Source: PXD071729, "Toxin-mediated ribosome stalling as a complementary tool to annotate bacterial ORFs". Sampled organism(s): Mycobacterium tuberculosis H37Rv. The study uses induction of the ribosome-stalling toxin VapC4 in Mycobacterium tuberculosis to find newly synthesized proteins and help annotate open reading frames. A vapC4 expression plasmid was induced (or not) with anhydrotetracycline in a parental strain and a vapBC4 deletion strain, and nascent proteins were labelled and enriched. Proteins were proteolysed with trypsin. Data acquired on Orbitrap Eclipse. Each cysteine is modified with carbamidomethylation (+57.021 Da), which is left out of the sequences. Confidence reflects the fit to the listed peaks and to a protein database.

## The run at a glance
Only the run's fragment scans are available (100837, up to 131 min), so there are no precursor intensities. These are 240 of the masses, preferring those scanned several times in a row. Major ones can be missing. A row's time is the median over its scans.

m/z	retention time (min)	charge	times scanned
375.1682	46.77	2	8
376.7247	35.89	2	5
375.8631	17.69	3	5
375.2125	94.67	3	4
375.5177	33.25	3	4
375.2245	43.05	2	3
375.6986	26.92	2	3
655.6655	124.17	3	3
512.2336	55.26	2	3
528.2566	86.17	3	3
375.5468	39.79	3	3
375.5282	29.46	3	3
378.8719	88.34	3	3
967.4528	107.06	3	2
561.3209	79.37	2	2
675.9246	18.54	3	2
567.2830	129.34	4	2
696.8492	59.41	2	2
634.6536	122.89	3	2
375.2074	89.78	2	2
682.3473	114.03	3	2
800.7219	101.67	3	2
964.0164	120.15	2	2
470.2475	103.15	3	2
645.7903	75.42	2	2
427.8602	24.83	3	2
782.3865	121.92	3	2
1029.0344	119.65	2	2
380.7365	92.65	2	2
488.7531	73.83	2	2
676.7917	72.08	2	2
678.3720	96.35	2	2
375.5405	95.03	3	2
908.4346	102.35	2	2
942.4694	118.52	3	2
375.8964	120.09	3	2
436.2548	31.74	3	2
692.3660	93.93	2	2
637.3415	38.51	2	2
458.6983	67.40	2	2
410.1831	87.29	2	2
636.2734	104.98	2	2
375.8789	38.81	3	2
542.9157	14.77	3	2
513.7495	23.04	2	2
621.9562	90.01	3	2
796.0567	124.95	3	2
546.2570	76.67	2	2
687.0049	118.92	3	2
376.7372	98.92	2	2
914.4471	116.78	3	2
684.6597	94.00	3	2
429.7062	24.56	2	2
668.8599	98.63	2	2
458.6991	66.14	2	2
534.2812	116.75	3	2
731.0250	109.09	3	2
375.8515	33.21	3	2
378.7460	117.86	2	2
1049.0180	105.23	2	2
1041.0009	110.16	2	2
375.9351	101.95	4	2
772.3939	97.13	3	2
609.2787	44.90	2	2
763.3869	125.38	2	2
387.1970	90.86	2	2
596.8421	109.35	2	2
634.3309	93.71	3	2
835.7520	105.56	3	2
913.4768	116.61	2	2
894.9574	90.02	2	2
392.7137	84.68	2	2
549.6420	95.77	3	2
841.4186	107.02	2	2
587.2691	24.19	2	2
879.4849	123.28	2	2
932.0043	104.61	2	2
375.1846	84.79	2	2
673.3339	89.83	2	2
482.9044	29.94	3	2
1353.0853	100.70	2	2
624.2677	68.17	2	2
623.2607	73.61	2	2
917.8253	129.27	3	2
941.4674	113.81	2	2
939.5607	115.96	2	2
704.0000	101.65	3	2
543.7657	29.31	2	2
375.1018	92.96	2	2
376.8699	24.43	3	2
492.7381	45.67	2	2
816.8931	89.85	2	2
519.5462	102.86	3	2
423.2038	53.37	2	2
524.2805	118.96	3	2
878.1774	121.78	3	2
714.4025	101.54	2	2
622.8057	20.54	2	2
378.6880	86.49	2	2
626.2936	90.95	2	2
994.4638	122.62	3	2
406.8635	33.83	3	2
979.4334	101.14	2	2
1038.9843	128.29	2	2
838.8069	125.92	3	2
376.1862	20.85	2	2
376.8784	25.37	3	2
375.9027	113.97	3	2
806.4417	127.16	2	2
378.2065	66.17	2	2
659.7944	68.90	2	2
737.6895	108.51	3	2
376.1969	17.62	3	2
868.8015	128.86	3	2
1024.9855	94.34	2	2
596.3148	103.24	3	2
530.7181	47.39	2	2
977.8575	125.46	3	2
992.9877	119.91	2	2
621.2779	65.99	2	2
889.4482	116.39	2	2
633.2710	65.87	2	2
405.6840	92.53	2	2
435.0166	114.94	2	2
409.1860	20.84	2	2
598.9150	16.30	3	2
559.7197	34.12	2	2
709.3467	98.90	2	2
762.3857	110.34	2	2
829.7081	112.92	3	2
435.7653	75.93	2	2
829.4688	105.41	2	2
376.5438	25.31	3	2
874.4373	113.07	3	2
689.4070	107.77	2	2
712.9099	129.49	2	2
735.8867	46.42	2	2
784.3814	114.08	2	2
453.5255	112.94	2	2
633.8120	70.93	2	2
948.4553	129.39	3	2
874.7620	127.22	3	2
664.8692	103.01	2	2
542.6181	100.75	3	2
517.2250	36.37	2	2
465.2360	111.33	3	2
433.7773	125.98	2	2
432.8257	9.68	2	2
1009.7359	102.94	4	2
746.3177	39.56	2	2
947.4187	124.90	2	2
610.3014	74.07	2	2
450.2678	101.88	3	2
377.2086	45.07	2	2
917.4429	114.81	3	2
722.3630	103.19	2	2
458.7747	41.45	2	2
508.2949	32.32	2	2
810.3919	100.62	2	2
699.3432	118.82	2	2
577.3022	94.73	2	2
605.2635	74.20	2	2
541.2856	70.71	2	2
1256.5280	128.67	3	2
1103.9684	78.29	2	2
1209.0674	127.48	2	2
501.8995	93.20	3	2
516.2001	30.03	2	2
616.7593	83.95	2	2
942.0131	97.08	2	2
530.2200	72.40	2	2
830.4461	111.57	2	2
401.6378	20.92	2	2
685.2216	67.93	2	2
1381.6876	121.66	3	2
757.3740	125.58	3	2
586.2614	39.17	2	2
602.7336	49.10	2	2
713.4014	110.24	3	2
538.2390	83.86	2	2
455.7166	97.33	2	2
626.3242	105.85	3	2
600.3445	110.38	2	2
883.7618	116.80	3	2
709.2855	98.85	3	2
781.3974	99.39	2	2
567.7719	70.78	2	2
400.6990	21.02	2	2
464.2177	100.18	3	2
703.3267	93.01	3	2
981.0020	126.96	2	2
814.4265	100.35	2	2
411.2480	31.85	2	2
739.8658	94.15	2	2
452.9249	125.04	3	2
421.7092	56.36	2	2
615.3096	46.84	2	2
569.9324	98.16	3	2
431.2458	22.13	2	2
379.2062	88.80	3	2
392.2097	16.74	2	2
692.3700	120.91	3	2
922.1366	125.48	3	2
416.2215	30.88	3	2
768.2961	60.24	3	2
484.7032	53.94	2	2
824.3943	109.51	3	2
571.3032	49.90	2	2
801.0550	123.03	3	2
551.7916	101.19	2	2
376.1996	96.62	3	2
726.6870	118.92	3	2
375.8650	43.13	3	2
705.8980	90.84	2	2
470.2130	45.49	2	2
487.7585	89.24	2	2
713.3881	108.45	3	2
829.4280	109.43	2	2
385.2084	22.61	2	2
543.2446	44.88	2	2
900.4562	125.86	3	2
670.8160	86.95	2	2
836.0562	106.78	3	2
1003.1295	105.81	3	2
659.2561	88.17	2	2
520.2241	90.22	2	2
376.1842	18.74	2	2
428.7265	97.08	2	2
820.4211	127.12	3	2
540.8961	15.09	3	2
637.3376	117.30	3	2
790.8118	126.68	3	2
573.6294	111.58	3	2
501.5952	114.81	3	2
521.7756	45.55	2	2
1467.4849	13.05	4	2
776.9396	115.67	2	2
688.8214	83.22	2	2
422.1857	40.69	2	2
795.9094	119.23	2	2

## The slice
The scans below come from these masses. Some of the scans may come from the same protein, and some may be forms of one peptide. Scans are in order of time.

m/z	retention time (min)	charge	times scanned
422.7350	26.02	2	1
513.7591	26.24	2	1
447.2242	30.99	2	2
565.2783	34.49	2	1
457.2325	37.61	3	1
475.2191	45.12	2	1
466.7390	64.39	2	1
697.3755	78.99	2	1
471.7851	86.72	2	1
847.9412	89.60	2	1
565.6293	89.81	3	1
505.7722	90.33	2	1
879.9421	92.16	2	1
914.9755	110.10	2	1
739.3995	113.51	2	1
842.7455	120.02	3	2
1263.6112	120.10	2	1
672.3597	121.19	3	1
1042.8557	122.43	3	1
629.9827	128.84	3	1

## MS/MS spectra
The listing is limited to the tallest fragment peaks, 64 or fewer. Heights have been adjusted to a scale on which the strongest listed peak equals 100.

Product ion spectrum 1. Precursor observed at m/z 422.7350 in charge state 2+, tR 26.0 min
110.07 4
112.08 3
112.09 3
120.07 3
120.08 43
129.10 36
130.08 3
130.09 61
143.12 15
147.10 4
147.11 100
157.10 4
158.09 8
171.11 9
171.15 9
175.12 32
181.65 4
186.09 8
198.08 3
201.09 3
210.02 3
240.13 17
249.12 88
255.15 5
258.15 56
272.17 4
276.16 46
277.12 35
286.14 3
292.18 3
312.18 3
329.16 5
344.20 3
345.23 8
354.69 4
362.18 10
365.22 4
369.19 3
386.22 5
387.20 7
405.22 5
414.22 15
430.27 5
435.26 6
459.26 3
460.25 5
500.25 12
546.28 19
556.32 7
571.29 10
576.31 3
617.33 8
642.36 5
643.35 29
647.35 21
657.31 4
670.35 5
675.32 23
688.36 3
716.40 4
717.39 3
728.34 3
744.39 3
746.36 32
Fragment annotation: 112.09 -> immonium R-NH3; 158.09 -> y1-NH3; 175.12 -> y1; 345.23 -> y3; 414.22 -> precursor-NH3²⁺; 460.25 -> y4; 500.25 -> b4; 571.29 -> b5; 642.36 -> a6; 670.35 -> b6; 688.36 -> y6
Plausible peptides:
- RLDDAVR [good, 90%]
Protein: Phenolphthiocerol/phthiocerol polyketide synthase subunit C (ppsC, P96202)

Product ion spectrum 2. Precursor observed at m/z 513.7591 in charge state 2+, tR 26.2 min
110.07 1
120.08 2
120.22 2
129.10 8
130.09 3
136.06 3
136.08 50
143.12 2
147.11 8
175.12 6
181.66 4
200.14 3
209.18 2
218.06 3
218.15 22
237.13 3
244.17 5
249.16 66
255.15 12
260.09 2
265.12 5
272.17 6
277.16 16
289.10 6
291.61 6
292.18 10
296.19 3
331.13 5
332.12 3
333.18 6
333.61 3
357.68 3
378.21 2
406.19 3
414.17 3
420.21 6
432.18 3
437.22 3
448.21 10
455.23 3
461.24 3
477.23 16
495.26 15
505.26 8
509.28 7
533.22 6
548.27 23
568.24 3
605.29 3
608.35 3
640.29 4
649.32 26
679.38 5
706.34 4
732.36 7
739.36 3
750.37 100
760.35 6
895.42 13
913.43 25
Fragment annotation: 129.10 -> y1-H2O; 130.09 -> y1-NH3; 136.08 -> immonium Y; 147.11 -> y1; 200.14 -> y2-H2O; 218.15 -> y2; 237.13 -> internal YT-CO; 249.16 -> a2; 265.12 -> internal YT; 277.16 -> b2; 331.13 -> internal AGSD; 333.18 -> y3; 378.21 -> b3; 420.21 -> y4; 448.21 -> y9-H2O²⁺; 461.24 -> b4-H2O; 477.23 -> y5; 548.27 -> y6; 649.32 -> y7; 732.36 -> y8-H2O; 750.37 -> y8; 895.42 -> y9-H2O; 913.43 -> y9
Plausible peptides:
- IYTTAGSDAK [firm, 99%]
Protein: Phenolphthiocerol/phthiocerol polyketide synthase subunit C (ppsC, P96202)

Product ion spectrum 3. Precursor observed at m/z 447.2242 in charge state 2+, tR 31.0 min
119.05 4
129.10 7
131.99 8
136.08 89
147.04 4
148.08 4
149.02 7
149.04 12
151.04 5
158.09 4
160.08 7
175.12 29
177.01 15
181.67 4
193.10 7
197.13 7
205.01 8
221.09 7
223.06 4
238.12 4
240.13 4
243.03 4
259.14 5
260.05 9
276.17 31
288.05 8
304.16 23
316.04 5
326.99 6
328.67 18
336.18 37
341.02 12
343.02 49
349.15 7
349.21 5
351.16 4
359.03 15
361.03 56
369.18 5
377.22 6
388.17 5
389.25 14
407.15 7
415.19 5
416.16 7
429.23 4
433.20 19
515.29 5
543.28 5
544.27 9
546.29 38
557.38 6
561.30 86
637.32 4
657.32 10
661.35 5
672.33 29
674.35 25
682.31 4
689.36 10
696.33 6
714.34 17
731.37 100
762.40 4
Fragment annotation: 129.10 -> y1-H2O; 661.35 -> y6; 762.40 -> y7
Plausible peptides:
- MTADLQSK [good, 90%]
Protein: DNA 3'-5' helicase XPB (XPB, O53873)
Probably co-isolated: YGQLEER [z=2] - 175.12 -> y1; 221.09 -> b2; 304.16 -> y2; 349.15 -> b3; 433.20 -> y3; 546.29 -> y4; 674.35 -> y5; 731.37 -> y6

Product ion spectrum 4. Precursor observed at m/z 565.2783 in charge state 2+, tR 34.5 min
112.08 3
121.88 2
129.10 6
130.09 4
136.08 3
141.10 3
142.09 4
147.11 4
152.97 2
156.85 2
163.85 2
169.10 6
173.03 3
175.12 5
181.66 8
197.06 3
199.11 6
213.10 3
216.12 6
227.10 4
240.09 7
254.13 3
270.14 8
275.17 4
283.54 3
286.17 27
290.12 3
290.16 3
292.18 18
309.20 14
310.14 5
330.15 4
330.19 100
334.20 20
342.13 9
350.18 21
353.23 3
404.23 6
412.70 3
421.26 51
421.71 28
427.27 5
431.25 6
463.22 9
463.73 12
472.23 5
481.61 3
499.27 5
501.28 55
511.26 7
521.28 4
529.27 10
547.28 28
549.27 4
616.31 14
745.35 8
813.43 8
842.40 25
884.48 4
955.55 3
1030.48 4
Fragment annotation: 169.10 -> b2-H2O; 175.12 -> y1; 270.14 -> b3-H2O; 342.13 -> internal PED; 404.23 -> y4; 412.70 -> y8-H2O²⁺; 421.71 -> y8²⁺; 463.22 -> y9-H2O²⁺; 472.23 -> y9²⁺; 501.28 -> y5; 616.31 -> y6; 745.35 -> y7; 842.40 -> y8; 1030.48 -> y10
Plausible peptides:
- VSTPEDPASAR [firm, 99%]
Protein: Probable transmembrane alkane 1-monooxygenase AlkB (Alkane 1-hydroxylase) (Lauric acid omega-hydroxylase) (Omega-hydroxylase) (Fatty acid omega-hydroxylase) (Alkane hydroxylase-rubredoxin) (alkB, O05895)

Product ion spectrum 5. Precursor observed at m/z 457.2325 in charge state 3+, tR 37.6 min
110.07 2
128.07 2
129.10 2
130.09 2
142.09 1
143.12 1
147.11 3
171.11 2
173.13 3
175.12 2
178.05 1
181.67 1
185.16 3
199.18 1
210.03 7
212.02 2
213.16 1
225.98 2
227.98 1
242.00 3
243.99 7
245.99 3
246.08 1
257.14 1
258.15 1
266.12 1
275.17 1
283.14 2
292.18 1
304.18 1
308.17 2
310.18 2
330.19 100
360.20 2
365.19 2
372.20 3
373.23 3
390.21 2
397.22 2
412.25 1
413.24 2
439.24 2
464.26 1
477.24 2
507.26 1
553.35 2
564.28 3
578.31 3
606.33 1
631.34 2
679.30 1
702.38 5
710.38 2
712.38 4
Fragment annotation: 110.07 -> immonium H; 175.12 -> y1; 266.12 -> b2; 365.19 -> b3; 372.20 -> y4-H2O; 390.21 -> y4; 464.26 -> b4; 477.24 -> y5; 564.28 -> y6; 578.31 -> b5; 679.30 -> y7
Plausible peptides:
- HQVVNLDSSGASR [good, 90%]
Protein: Phenolphthiocerol/phthiocerol polyketide synthase subunit C (ppsC, P96202)

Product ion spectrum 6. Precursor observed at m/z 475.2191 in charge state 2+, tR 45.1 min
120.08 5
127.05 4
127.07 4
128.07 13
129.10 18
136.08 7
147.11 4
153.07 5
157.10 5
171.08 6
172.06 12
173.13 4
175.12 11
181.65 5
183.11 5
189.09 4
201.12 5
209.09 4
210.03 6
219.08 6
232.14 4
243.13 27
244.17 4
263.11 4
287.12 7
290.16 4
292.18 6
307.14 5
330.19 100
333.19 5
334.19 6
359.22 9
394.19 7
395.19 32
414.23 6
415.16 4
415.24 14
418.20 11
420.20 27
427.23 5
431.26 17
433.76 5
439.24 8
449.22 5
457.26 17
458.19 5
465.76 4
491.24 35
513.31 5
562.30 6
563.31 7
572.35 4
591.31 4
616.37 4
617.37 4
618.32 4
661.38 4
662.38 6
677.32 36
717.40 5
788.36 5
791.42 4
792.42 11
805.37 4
Fragment annotation: 127.05 -> b2-H2O; 175.12 -> y1; 232.14 -> y2; 420.20 -> y4; 491.24 -> y5; 677.32 -> y6; 788.36 -> y7-NH3
Plausible peptides:
- GSQWAGMGR [firm, 99%]
Protein: Phenolphthiocerol/phthiocerol polyketide synthase subunit C (ppsC, P96202) (or a close relative)

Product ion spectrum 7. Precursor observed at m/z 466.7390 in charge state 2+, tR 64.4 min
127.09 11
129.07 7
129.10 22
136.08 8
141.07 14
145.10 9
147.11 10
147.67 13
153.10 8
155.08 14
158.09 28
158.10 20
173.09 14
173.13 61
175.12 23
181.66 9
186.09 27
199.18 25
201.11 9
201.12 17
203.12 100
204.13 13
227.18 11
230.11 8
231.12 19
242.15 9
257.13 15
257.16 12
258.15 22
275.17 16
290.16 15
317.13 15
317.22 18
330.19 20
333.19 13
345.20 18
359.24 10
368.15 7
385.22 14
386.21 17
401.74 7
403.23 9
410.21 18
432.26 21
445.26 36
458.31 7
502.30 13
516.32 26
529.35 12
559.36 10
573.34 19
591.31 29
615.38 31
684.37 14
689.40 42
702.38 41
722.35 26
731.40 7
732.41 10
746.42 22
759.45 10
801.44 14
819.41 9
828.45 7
Fragment annotation: 129.10 -> y1-H2O; 147.11 -> y1; 203.12 -> a2; 204.13 -> y2; 231.12 -> b2; 257.16 -> y3-H2O; 258.15 -> y3-NH3; 275.17 -> y3
Plausible peptides:
- MVLPCGAGK [tentative, 60%]
Protein: a variant or close relative of DNA 3'-5' helicase XPB (XPB, O53873), if the peptide is right
Probably co-isolated: NAMVLQQK [z=2] - 186.09 -> b2; 317.13 -> b3; 403.23 -> y3; 516.32 -> y4; 615.38 -> y5; 746.42 -> y6

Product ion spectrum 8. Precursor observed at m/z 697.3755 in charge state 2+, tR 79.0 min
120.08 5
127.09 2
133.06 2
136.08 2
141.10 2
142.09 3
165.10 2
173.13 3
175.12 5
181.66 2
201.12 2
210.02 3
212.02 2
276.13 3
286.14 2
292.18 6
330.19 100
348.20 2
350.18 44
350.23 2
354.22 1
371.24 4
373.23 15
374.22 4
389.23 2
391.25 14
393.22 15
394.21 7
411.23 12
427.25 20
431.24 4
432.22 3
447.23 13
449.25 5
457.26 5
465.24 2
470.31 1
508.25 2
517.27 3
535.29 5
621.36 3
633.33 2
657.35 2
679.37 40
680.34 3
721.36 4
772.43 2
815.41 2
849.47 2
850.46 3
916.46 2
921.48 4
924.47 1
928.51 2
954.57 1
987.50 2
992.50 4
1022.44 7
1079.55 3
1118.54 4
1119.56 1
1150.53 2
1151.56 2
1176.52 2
Fragment annotation: 175.12 -> y1; 354.22 -> y3-NH3; 371.24 -> y3; 470.31 -> y4; 954.57 -> y9
Plausible peptides:
- (pyro)-QGPSSNSALVVPVR [good, 90%]
Protein: Phenolphthiocerol/phthiocerol polyketide synthase subunit C (ppsC, P96202)

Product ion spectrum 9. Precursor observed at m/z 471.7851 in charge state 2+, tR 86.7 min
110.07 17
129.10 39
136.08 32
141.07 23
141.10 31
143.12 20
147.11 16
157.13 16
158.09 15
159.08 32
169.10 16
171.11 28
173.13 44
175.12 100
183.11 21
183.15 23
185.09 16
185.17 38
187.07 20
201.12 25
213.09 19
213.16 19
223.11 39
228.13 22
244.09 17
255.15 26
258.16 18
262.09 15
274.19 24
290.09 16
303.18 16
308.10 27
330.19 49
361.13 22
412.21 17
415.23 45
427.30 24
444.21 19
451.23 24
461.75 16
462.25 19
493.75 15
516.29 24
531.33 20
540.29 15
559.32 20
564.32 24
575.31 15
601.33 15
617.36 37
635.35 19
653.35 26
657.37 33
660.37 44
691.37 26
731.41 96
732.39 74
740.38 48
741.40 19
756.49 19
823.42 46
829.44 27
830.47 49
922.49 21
Fragment annotation: 129.10 -> y1-H2O; 147.11 -> y1; 159.08 -> a2; 187.07 -> b2; 244.09 -> b3; 756.49 -> y8
Plausible peptides:
- GEGAAVVVLK [good, 90%]
Protein: Phenolphthiocerol/phthiocerol polyketide synthase subunit C (ppsC, P96202)

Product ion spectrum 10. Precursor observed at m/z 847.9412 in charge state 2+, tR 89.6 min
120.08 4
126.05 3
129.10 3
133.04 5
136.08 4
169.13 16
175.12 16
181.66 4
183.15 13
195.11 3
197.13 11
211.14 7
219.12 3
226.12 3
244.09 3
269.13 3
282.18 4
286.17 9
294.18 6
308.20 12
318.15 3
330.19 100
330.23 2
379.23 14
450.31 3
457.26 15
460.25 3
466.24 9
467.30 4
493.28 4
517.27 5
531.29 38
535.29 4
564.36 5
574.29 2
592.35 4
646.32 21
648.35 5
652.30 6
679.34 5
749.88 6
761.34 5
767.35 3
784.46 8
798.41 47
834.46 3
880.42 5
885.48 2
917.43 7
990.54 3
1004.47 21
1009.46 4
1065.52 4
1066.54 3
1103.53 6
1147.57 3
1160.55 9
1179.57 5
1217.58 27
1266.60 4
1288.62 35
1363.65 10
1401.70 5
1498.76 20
Fragment annotation: 169.13 -> a2; 175.12 -> y1; 183.15 -> internal PI-CO; 195.11 -> internal PP; 197.13 -> b2; 211.14 -> internal PI; 244.09 -> internal DAG; 282.18 -> internal PIA; 294.18 -> b3; 308.20 -> internal PPI; 379.23 -> internal PPIA; 460.25 -> y4; 493.28 -> internal PPIAGG; 531.29 -> y5; 564.36 -> a7; 592.35 -> b7; 646.32 -> y6; 749.88 -> y16²⁺; 761.34 -> y7; 798.41 -> y17²⁺; 917.43 -> y9; 1004.47 -> y10; 1103.53 -> y11; 1160.55 -> y12; 1217.58 -> y13; 1288.62 -> y14; 1401.70 -> y15; 1498.76 -> y16
Plausible peptides:
- VPPIAGGVSGVDDAGVER [firm, 99%]
Protein: Sulfate/thiosulfate import ATP-binding protein CysA (cysA, P9WQM1)
Probably co-isolated: TACPSGLELDADGAYR [z=2] - 466.24 -> y4; 652.30 -> y6; 880.42 -> y8; 1009.46 -> y9; 1179.57 -> y11; 1266.60 -> y12; 1363.65 -> y13

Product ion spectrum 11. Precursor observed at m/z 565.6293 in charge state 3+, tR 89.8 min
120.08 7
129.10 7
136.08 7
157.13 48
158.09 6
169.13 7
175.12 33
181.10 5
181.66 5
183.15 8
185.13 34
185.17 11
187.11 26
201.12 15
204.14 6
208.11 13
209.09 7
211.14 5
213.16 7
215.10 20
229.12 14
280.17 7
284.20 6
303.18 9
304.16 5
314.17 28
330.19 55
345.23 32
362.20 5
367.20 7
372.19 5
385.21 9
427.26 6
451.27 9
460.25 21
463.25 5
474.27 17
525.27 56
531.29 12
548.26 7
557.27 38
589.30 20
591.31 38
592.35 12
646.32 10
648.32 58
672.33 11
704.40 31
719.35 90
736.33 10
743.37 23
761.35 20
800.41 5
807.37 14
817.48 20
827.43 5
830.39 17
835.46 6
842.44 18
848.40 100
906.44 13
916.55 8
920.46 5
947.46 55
Same neutral mass as scan 10, at another charge and at about the same time. The peaks in common include scan 10's b7, y1, y4, y5, y6 and y7.
Fragment annotation: 158.09 -> y1-NH3; 169.13 -> a2; 175.12 -> y1; 304.16 -> y2; 460.25 -> y4; 531.29 -> y5; 592.35 -> b7; 646.32 -> y6; 761.35 -> y7; 835.46 -> b10
Plausible peptides:
- VPPIAGGVSGVDDAGVER [good, 90%]
Protein: Sulfate/thiosulfate import ATP-binding protein CysA (cysA, P9WQM1)
Probably co-isolated: DVVLLGATGTGK [z=2] - 204.14 -> y2; 215.10 -> b2; 314.17 -> b3; 427.26 -> b4; 463.25 -> y5; 591.31 -> y7; 704.40 -> y8; 817.48 -> y9; 916.55 -> y10

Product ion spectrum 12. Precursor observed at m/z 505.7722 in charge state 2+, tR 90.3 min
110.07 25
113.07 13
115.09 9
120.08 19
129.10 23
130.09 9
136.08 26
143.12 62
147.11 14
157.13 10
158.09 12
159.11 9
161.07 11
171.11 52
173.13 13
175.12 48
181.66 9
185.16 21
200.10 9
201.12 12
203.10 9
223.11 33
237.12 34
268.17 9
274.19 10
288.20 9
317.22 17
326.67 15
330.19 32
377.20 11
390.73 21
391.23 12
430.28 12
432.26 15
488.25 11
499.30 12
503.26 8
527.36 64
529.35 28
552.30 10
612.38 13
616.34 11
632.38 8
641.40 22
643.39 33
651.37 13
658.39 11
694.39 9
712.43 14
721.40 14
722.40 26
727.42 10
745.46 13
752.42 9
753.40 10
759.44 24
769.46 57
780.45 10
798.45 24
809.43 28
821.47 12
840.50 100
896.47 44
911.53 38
Fragment annotation: 110.07 -> immonium H; 158.09 -> y1-NH3; 175.12 -> y1; 203.10 -> a2; 274.19 -> y2; 390.73 -> y7²⁺; 430.28 -> y4; 529.35 -> y5; 643.39 -> y6; 780.45 -> y7
Plausible peptides:
- TEHNVVGVR [good, 90%]
Protein: Cytochrome bc1 complex cytochrome b subunit (qcrB, P9WP37)

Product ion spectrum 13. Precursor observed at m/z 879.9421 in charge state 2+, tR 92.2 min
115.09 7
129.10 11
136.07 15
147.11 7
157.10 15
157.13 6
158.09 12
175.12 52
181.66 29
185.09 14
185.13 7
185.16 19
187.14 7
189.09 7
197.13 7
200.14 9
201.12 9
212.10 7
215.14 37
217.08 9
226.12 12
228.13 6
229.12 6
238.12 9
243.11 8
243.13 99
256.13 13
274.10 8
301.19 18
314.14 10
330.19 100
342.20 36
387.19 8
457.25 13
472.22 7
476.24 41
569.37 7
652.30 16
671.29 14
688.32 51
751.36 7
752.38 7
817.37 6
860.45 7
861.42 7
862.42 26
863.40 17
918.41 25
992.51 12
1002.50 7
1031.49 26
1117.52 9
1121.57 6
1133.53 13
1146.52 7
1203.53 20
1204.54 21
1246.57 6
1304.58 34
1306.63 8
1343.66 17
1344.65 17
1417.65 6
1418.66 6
Fragment annotation: 158.09 -> y1-NH3; 175.12 -> y1; 189.09 -> internal DT-CO; 201.12 -> internal EV-CO; 215.14 -> a2; 217.08 -> internal DT; 229.12 -> internal EV; 243.13 -> b2; 274.10 -> internal TGD; 314.14 -> internal PDT; 342.20 -> b3; 476.24 -> y4; 671.29 -> y6-NH3; 688.32 -> y6; 817.37 -> y7; 918.41 -> y8; 1031.49 -> y9; 1146.52 -> y10; 1203.53 -> y11; 1204.54 -> y11+i; 1304.58 -> y12
Plausible peptides:
- IEVITGDITEPDTAER [firm, 99%]
Protein: Phenolphthiocerol/phthiocerol polyketide synthase subunit C (ppsC, P96202)

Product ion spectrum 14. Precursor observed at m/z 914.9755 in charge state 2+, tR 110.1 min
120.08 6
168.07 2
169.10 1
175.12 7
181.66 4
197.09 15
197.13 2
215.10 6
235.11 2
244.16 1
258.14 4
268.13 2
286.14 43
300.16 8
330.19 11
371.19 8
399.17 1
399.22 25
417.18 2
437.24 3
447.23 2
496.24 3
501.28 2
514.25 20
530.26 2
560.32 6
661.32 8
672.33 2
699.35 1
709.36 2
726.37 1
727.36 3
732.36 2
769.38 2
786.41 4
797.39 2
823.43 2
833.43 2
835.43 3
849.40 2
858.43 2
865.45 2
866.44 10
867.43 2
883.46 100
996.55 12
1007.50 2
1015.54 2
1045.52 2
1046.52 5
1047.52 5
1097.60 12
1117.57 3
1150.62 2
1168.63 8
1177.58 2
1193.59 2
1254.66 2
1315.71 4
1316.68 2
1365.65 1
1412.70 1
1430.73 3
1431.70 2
Fragment annotation: 120.08 -> immonium F; 175.12 -> y1; 197.09 -> b2-H2O; 215.10 -> b2; 258.14 -> a3; 268.13 -> b3-H2O; 286.14 -> b3; 300.16 -> internal ALD; 371.19 -> internal AALD; 399.22 -> b4; 437.24 -> internal LPPE; 447.23 -> y4; 496.24 -> b5-H2O; 514.25 -> b5; 560.32 -> y5; 661.32 -> b6; 672.33 -> y6-NH3; 769.38 -> y7-NH3; 786.41 -> y7; 865.45 -> y8-H2O; 866.44 -> y8-NH3; 883.46 -> y8; 996.55 -> y9; 1097.60 -> y10; 1150.62 -> y11-H2O; 1168.63 -> y11; 1315.71 -> y12; 1430.73 -> y13
Plausible peptides:
- (ac)-TAALDFATLPPEINSAR [firm, 99%]
Protein: PPE family protein (DKC2_1912, A0AAQ2Z3B2)

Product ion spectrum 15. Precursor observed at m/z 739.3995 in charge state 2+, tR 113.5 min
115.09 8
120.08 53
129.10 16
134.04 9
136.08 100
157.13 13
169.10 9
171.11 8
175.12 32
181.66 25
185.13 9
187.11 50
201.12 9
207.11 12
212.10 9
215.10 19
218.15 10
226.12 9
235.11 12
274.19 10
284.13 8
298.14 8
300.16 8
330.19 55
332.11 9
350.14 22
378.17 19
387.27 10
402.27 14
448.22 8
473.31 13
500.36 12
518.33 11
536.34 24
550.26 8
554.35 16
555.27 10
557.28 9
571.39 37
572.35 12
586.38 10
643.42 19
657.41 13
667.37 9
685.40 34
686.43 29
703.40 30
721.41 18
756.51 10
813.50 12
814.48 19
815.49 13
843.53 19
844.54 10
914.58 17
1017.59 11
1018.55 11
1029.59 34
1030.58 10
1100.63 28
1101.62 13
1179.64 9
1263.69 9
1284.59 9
Fragment annotation: 129.10 -> y1-H2O; 136.08 -> immonium Y; 187.11 -> a2; 201.12 -> y2-NH3; 215.10 -> b2; 218.15 -> y2; 350.14 -> internal YAD; 378.17 -> b3; 402.27 -> y4; 473.31 -> y5; 643.42 -> y7; 756.51 -> y8; 843.53 -> y9; 914.58 -> y10; 1029.59 -> y11; 1100.63 -> y12; 1263.69 -> y13
Plausible peptides:
- DVYADASLGLAALAK [firm, 99%]
Protein: Phenolphthiocerol/phthiocerol polyketide synthase subunit C (ppsC, P96202)

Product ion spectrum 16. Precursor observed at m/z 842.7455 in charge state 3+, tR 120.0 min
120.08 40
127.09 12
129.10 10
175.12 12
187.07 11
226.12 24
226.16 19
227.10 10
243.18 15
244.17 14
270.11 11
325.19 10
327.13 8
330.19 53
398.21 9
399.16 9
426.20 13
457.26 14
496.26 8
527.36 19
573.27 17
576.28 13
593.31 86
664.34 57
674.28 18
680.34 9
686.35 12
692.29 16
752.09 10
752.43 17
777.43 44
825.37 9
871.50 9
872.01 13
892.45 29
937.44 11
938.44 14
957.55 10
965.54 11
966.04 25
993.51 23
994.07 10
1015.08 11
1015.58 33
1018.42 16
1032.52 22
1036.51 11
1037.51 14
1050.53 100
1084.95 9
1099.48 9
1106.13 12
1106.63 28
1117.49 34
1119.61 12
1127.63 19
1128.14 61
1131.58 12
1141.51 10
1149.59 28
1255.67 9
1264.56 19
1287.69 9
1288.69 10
Fragment annotation: 120.08 -> immonium F; 175.12 -> y1; 187.07 -> internal GE; 226.12 -> internal APG; 270.11 -> b3-H2O; 327.13 -> internal PGDG; 399.16 -> b4-H2O; 426.20 -> internal PGDGV; 496.26 -> y4; 573.27 -> internal PGDGVF; 576.28 -> y5-NH3; 593.31 -> y5; 664.34 -> y6; 674.28 -> b6-H2O; 692.29 -> b6; 777.43 -> y7; 892.45 -> y8; 993.51 -> y9; 1018.42 -> b10; 1032.52 -> y10-H2O; 1050.53 -> y10; 1099.48 -> b11-H2O; 1117.49 -> b11; 1131.58 -> y11-H2O; 1149.59 -> y11; 1264.56 -> b12
Plausible peptides:
- ETGEQFPGDGVFLVGTDIAPGTYR [firm, 99%]
Protein: Uncharacterized protein Rv1352 (Rv1352, P9WM15)

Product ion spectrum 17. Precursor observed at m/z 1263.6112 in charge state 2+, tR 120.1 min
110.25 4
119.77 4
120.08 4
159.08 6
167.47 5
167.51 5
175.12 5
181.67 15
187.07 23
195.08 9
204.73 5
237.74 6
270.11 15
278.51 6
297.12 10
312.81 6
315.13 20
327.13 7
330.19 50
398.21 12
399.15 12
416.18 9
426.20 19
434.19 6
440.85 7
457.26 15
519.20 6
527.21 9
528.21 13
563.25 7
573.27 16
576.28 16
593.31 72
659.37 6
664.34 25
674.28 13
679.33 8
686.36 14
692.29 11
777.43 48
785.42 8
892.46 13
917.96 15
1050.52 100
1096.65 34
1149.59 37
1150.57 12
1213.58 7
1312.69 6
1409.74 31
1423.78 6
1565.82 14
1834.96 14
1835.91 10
The same neutral mass as scan 16, at another charge and at about the same time. The peaks in common include scan 16's b6, y1, y5, y6, y7, y8, y10 and y11.
Fragment annotation: 120.08 -> immonium F; 159.08 -> internal TG; 175.12 -> y1; 187.07 -> internal GE; 270.11 -> b3-H2O; 297.12 -> internal GEQ-H2O; 315.13 -> internal GEQ; 327.13 -> internal PGDG; 399.15 -> b4-H2O; 416.18 -> internal TGEQ; 426.20 -> internal PGDGV; 527.21 -> b5-H2O; 573.27 -> internal PGDGVF; 576.28 -> y5-NH3; 593.31 -> y5; 664.34 -> y6; 674.28 -> b6-H2O; 692.29 -> b6; 777.43 -> y7; 892.46 -> y8; 917.96 -> y18²⁺; 1050.52 -> y10; 1149.59 -> y11; 1409.74 -> y13; 1565.82 -> y15; 1834.96 -> y18
Plausible peptides:
- ETGEQFPGDGVFLVGTDIAPGTYR [good, 90%]
Protein: Uncharacterized protein Rv1352 (Rv1352, P9WM15)

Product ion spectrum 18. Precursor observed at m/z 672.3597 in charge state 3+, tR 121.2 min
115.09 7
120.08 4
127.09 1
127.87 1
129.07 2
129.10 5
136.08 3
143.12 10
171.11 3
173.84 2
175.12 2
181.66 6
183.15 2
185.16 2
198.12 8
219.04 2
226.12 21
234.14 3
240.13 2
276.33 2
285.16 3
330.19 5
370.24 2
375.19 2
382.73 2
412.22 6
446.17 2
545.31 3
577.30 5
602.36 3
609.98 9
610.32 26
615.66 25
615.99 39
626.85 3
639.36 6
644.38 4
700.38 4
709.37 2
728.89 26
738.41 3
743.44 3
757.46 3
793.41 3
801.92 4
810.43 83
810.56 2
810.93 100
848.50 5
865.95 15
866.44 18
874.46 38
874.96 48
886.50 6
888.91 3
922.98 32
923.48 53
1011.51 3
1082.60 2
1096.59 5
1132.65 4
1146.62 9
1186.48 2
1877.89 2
Fragment annotation: 120.08 -> immonium F; 129.07 -> y2-H2O; 136.08 -> immonium Y; 143.12 -> a2; 171.11 -> b2; 240.13 -> internal PAA; 412.22 -> y5; 615.66 -> y17³⁺; 615.99 -> y17³⁺+i; 626.85 -> y12²⁺; 639.36 -> y7; 700.38 -> y13²⁺; 728.89 -> y14²⁺; 738.41 -> y8; 793.41 -> b14-H2O²⁺; 801.92 -> y15-NH3²⁺; 810.43 -> y15²⁺; 810.93 -> y15²⁺+i; 865.95 -> y16-NH3²⁺; 866.44 -> y16-NH3²⁺+i; 874.46 -> y16²⁺; 874.96 -> y16²⁺+i; 922.98 -> y17²⁺; 923.48 -> y17²⁺+i; 1096.59 -> y11
Plausible peptides:
- AVPQYGFRPNFVARPPAAG [firm, 99%]
Protein: PPE family protein (DKC2_1912, A0AAQ2Z3B2)

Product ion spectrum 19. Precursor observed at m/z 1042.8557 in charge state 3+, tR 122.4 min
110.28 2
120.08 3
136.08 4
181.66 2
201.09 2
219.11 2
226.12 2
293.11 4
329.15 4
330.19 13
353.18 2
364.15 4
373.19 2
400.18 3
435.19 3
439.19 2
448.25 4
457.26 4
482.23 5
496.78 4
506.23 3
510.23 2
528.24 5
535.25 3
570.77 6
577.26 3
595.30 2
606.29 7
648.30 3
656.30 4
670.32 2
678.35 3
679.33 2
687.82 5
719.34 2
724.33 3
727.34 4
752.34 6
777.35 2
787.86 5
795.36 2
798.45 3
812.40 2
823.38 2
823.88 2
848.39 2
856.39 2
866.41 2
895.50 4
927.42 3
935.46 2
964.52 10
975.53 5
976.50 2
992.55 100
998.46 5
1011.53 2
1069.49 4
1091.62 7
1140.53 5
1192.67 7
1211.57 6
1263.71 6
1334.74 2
Fragment annotation: 120.08 -> immonium F; 136.08 -> immonium Y; 201.09 -> b2; 219.11 -> internal AF; 293.11 -> internal YE; 329.15 -> b3; 364.15 -> internal AYE; 400.18 -> b4; 435.19 -> internal AAYE; 439.19 -> b5-H2O; 448.25 -> y8²⁺; 496.78 -> y9²⁺; 510.23 -> b6-H2O; 528.24 -> b6; 656.30 -> b7; 727.34 -> b8; 798.45 -> y7; 856.39 -> b9; 895.50 -> y8; 927.42 -> b10; 975.53 -> y9-NH3; 992.55 -> y9; 998.46 -> b11; 1069.49 -> b12; 1091.62 -> y10; 1140.53 -> b13; 1192.67 -> y11; 1211.57 -> b14; 1263.71 -> y12; 1334.74 -> y13
Plausible peptides:
- AEQAGAQAEAAAAAYEAAFAATVPPPVIEANR [firm, 99%]
Protein: PPE family protein (DKC2_1912, A0AAQ2Z3B2)

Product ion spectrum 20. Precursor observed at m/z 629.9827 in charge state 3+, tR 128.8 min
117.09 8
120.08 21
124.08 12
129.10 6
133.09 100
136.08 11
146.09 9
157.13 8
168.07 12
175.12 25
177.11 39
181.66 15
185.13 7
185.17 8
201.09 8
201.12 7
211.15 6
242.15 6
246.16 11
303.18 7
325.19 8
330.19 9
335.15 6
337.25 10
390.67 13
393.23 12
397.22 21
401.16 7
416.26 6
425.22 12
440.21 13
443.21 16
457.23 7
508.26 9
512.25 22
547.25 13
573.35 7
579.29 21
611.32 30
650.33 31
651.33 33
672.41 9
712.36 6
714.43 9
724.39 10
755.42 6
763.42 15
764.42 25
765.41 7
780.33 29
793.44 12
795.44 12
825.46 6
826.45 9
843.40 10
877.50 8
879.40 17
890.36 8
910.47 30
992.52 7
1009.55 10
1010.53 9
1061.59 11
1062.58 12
Fragment annotation: 136.08 -> immonium Y; 175.12 -> y1; 390.67 -> b8²⁺; 425.22 -> y3; 440.21 -> b9²⁺; 512.25 -> y4; 547.25 -> b11²⁺; 611.32 -> y5; 724.39 -> y6; 780.33 -> b8; 795.44 -> y7; 879.40 -> b9; 910.47 -> y8; 992.52 -> y9-NH3; 1009.55 -> y9
Plausible peptides:
- AAGHDAEQVVDALVSYSR [good, 90%]
Protein: DNA 3'-5' helicase XPB (XPB, O53873)
Probably co-isolated: AGSTGGPLIAPSILAADFAR [z=3] - 246.16 -> y2; 393.23 -> y3; 508.26 -> y4; 579.29 -> y5; 650.33 -> y6

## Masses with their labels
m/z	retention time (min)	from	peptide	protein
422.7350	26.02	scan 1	RLDDAVR	ppsC
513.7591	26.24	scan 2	IYTTAGSDAK	ppsC
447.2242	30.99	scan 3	MTADLQSK	XPB
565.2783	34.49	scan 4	VSTPEDPASAR	alkB
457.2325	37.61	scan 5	HQVVNLDSSGASR	ppsC
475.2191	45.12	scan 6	GSQWAGMGR	ppsC (or a close relative)
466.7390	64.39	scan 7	MVLPCGAGK (uncertain)	a variant or close relative of XPB, if the peptide is right
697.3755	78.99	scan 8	(pyro)-QGPSSNSALVVPVR	ppsC
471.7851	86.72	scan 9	GEGAAVVVLK	ppsC
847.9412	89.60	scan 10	VPPIAGGVSGVDDAGVER	cysA
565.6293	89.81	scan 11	VPPIAGGVSGVDDAGVER	cysA
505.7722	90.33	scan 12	TEHNVVGVR	qcrB
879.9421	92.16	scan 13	IEVITGDITEPDTAER	ppsC
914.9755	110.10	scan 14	(ac)-TAALDFATLPPEINSAR	PPE family protein (A0AAQ2Z3B2)
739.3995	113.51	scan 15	DVYADASLGLAALAK	ppsC
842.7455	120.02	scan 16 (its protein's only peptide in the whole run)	ETGEQFPGDGVFLVGTDIAPGTYR	Rv1352 (rests on one peptide)
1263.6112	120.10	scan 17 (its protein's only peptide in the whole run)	ETGEQFPGDGVFLVGTDIAPGTYR	Rv1352 (rests on one peptide)
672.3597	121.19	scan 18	AVPQYGFRPNFVARPPAAG	PPE family protein (A0AAQ2Z3B2)
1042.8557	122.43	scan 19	AEQAGAQAEAAAAAYEAAFAATVPPPVIEANR	PPE family protein (A0AAQ2Z3B2)
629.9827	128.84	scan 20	AAGHDAEQVVDALVSYSR	XPB

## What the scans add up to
- Scans 1, 2, 5, 6, 8, 9, 13 and 15: 8 peptides of Phenolphthiocerol/phthiocerol polyketide synthase subunit C (ppsC, P96202). These scans cover residues 274-290, 579-587, 1152-1165, 1444-1456, 1623-1632, 1697-1711 and 1855-1870 of its 2188 residues. 1 of the peptides could also come from a close relative.
- Scans 3 and 20: 2 peptides of DNA 3'-5' helicase XPB (XPB, O53873). These scans cover residues 58-75 and 310-317 of its 549 residues. Scan 7 may belong here too.
- Scans 14, 18 and 19: 3 peptides of PPE family protein (DKC2_1912, A0AAQ2Z3B2). These scans cover residues 2-18, 87-118 and 385-403 of its 403 residues.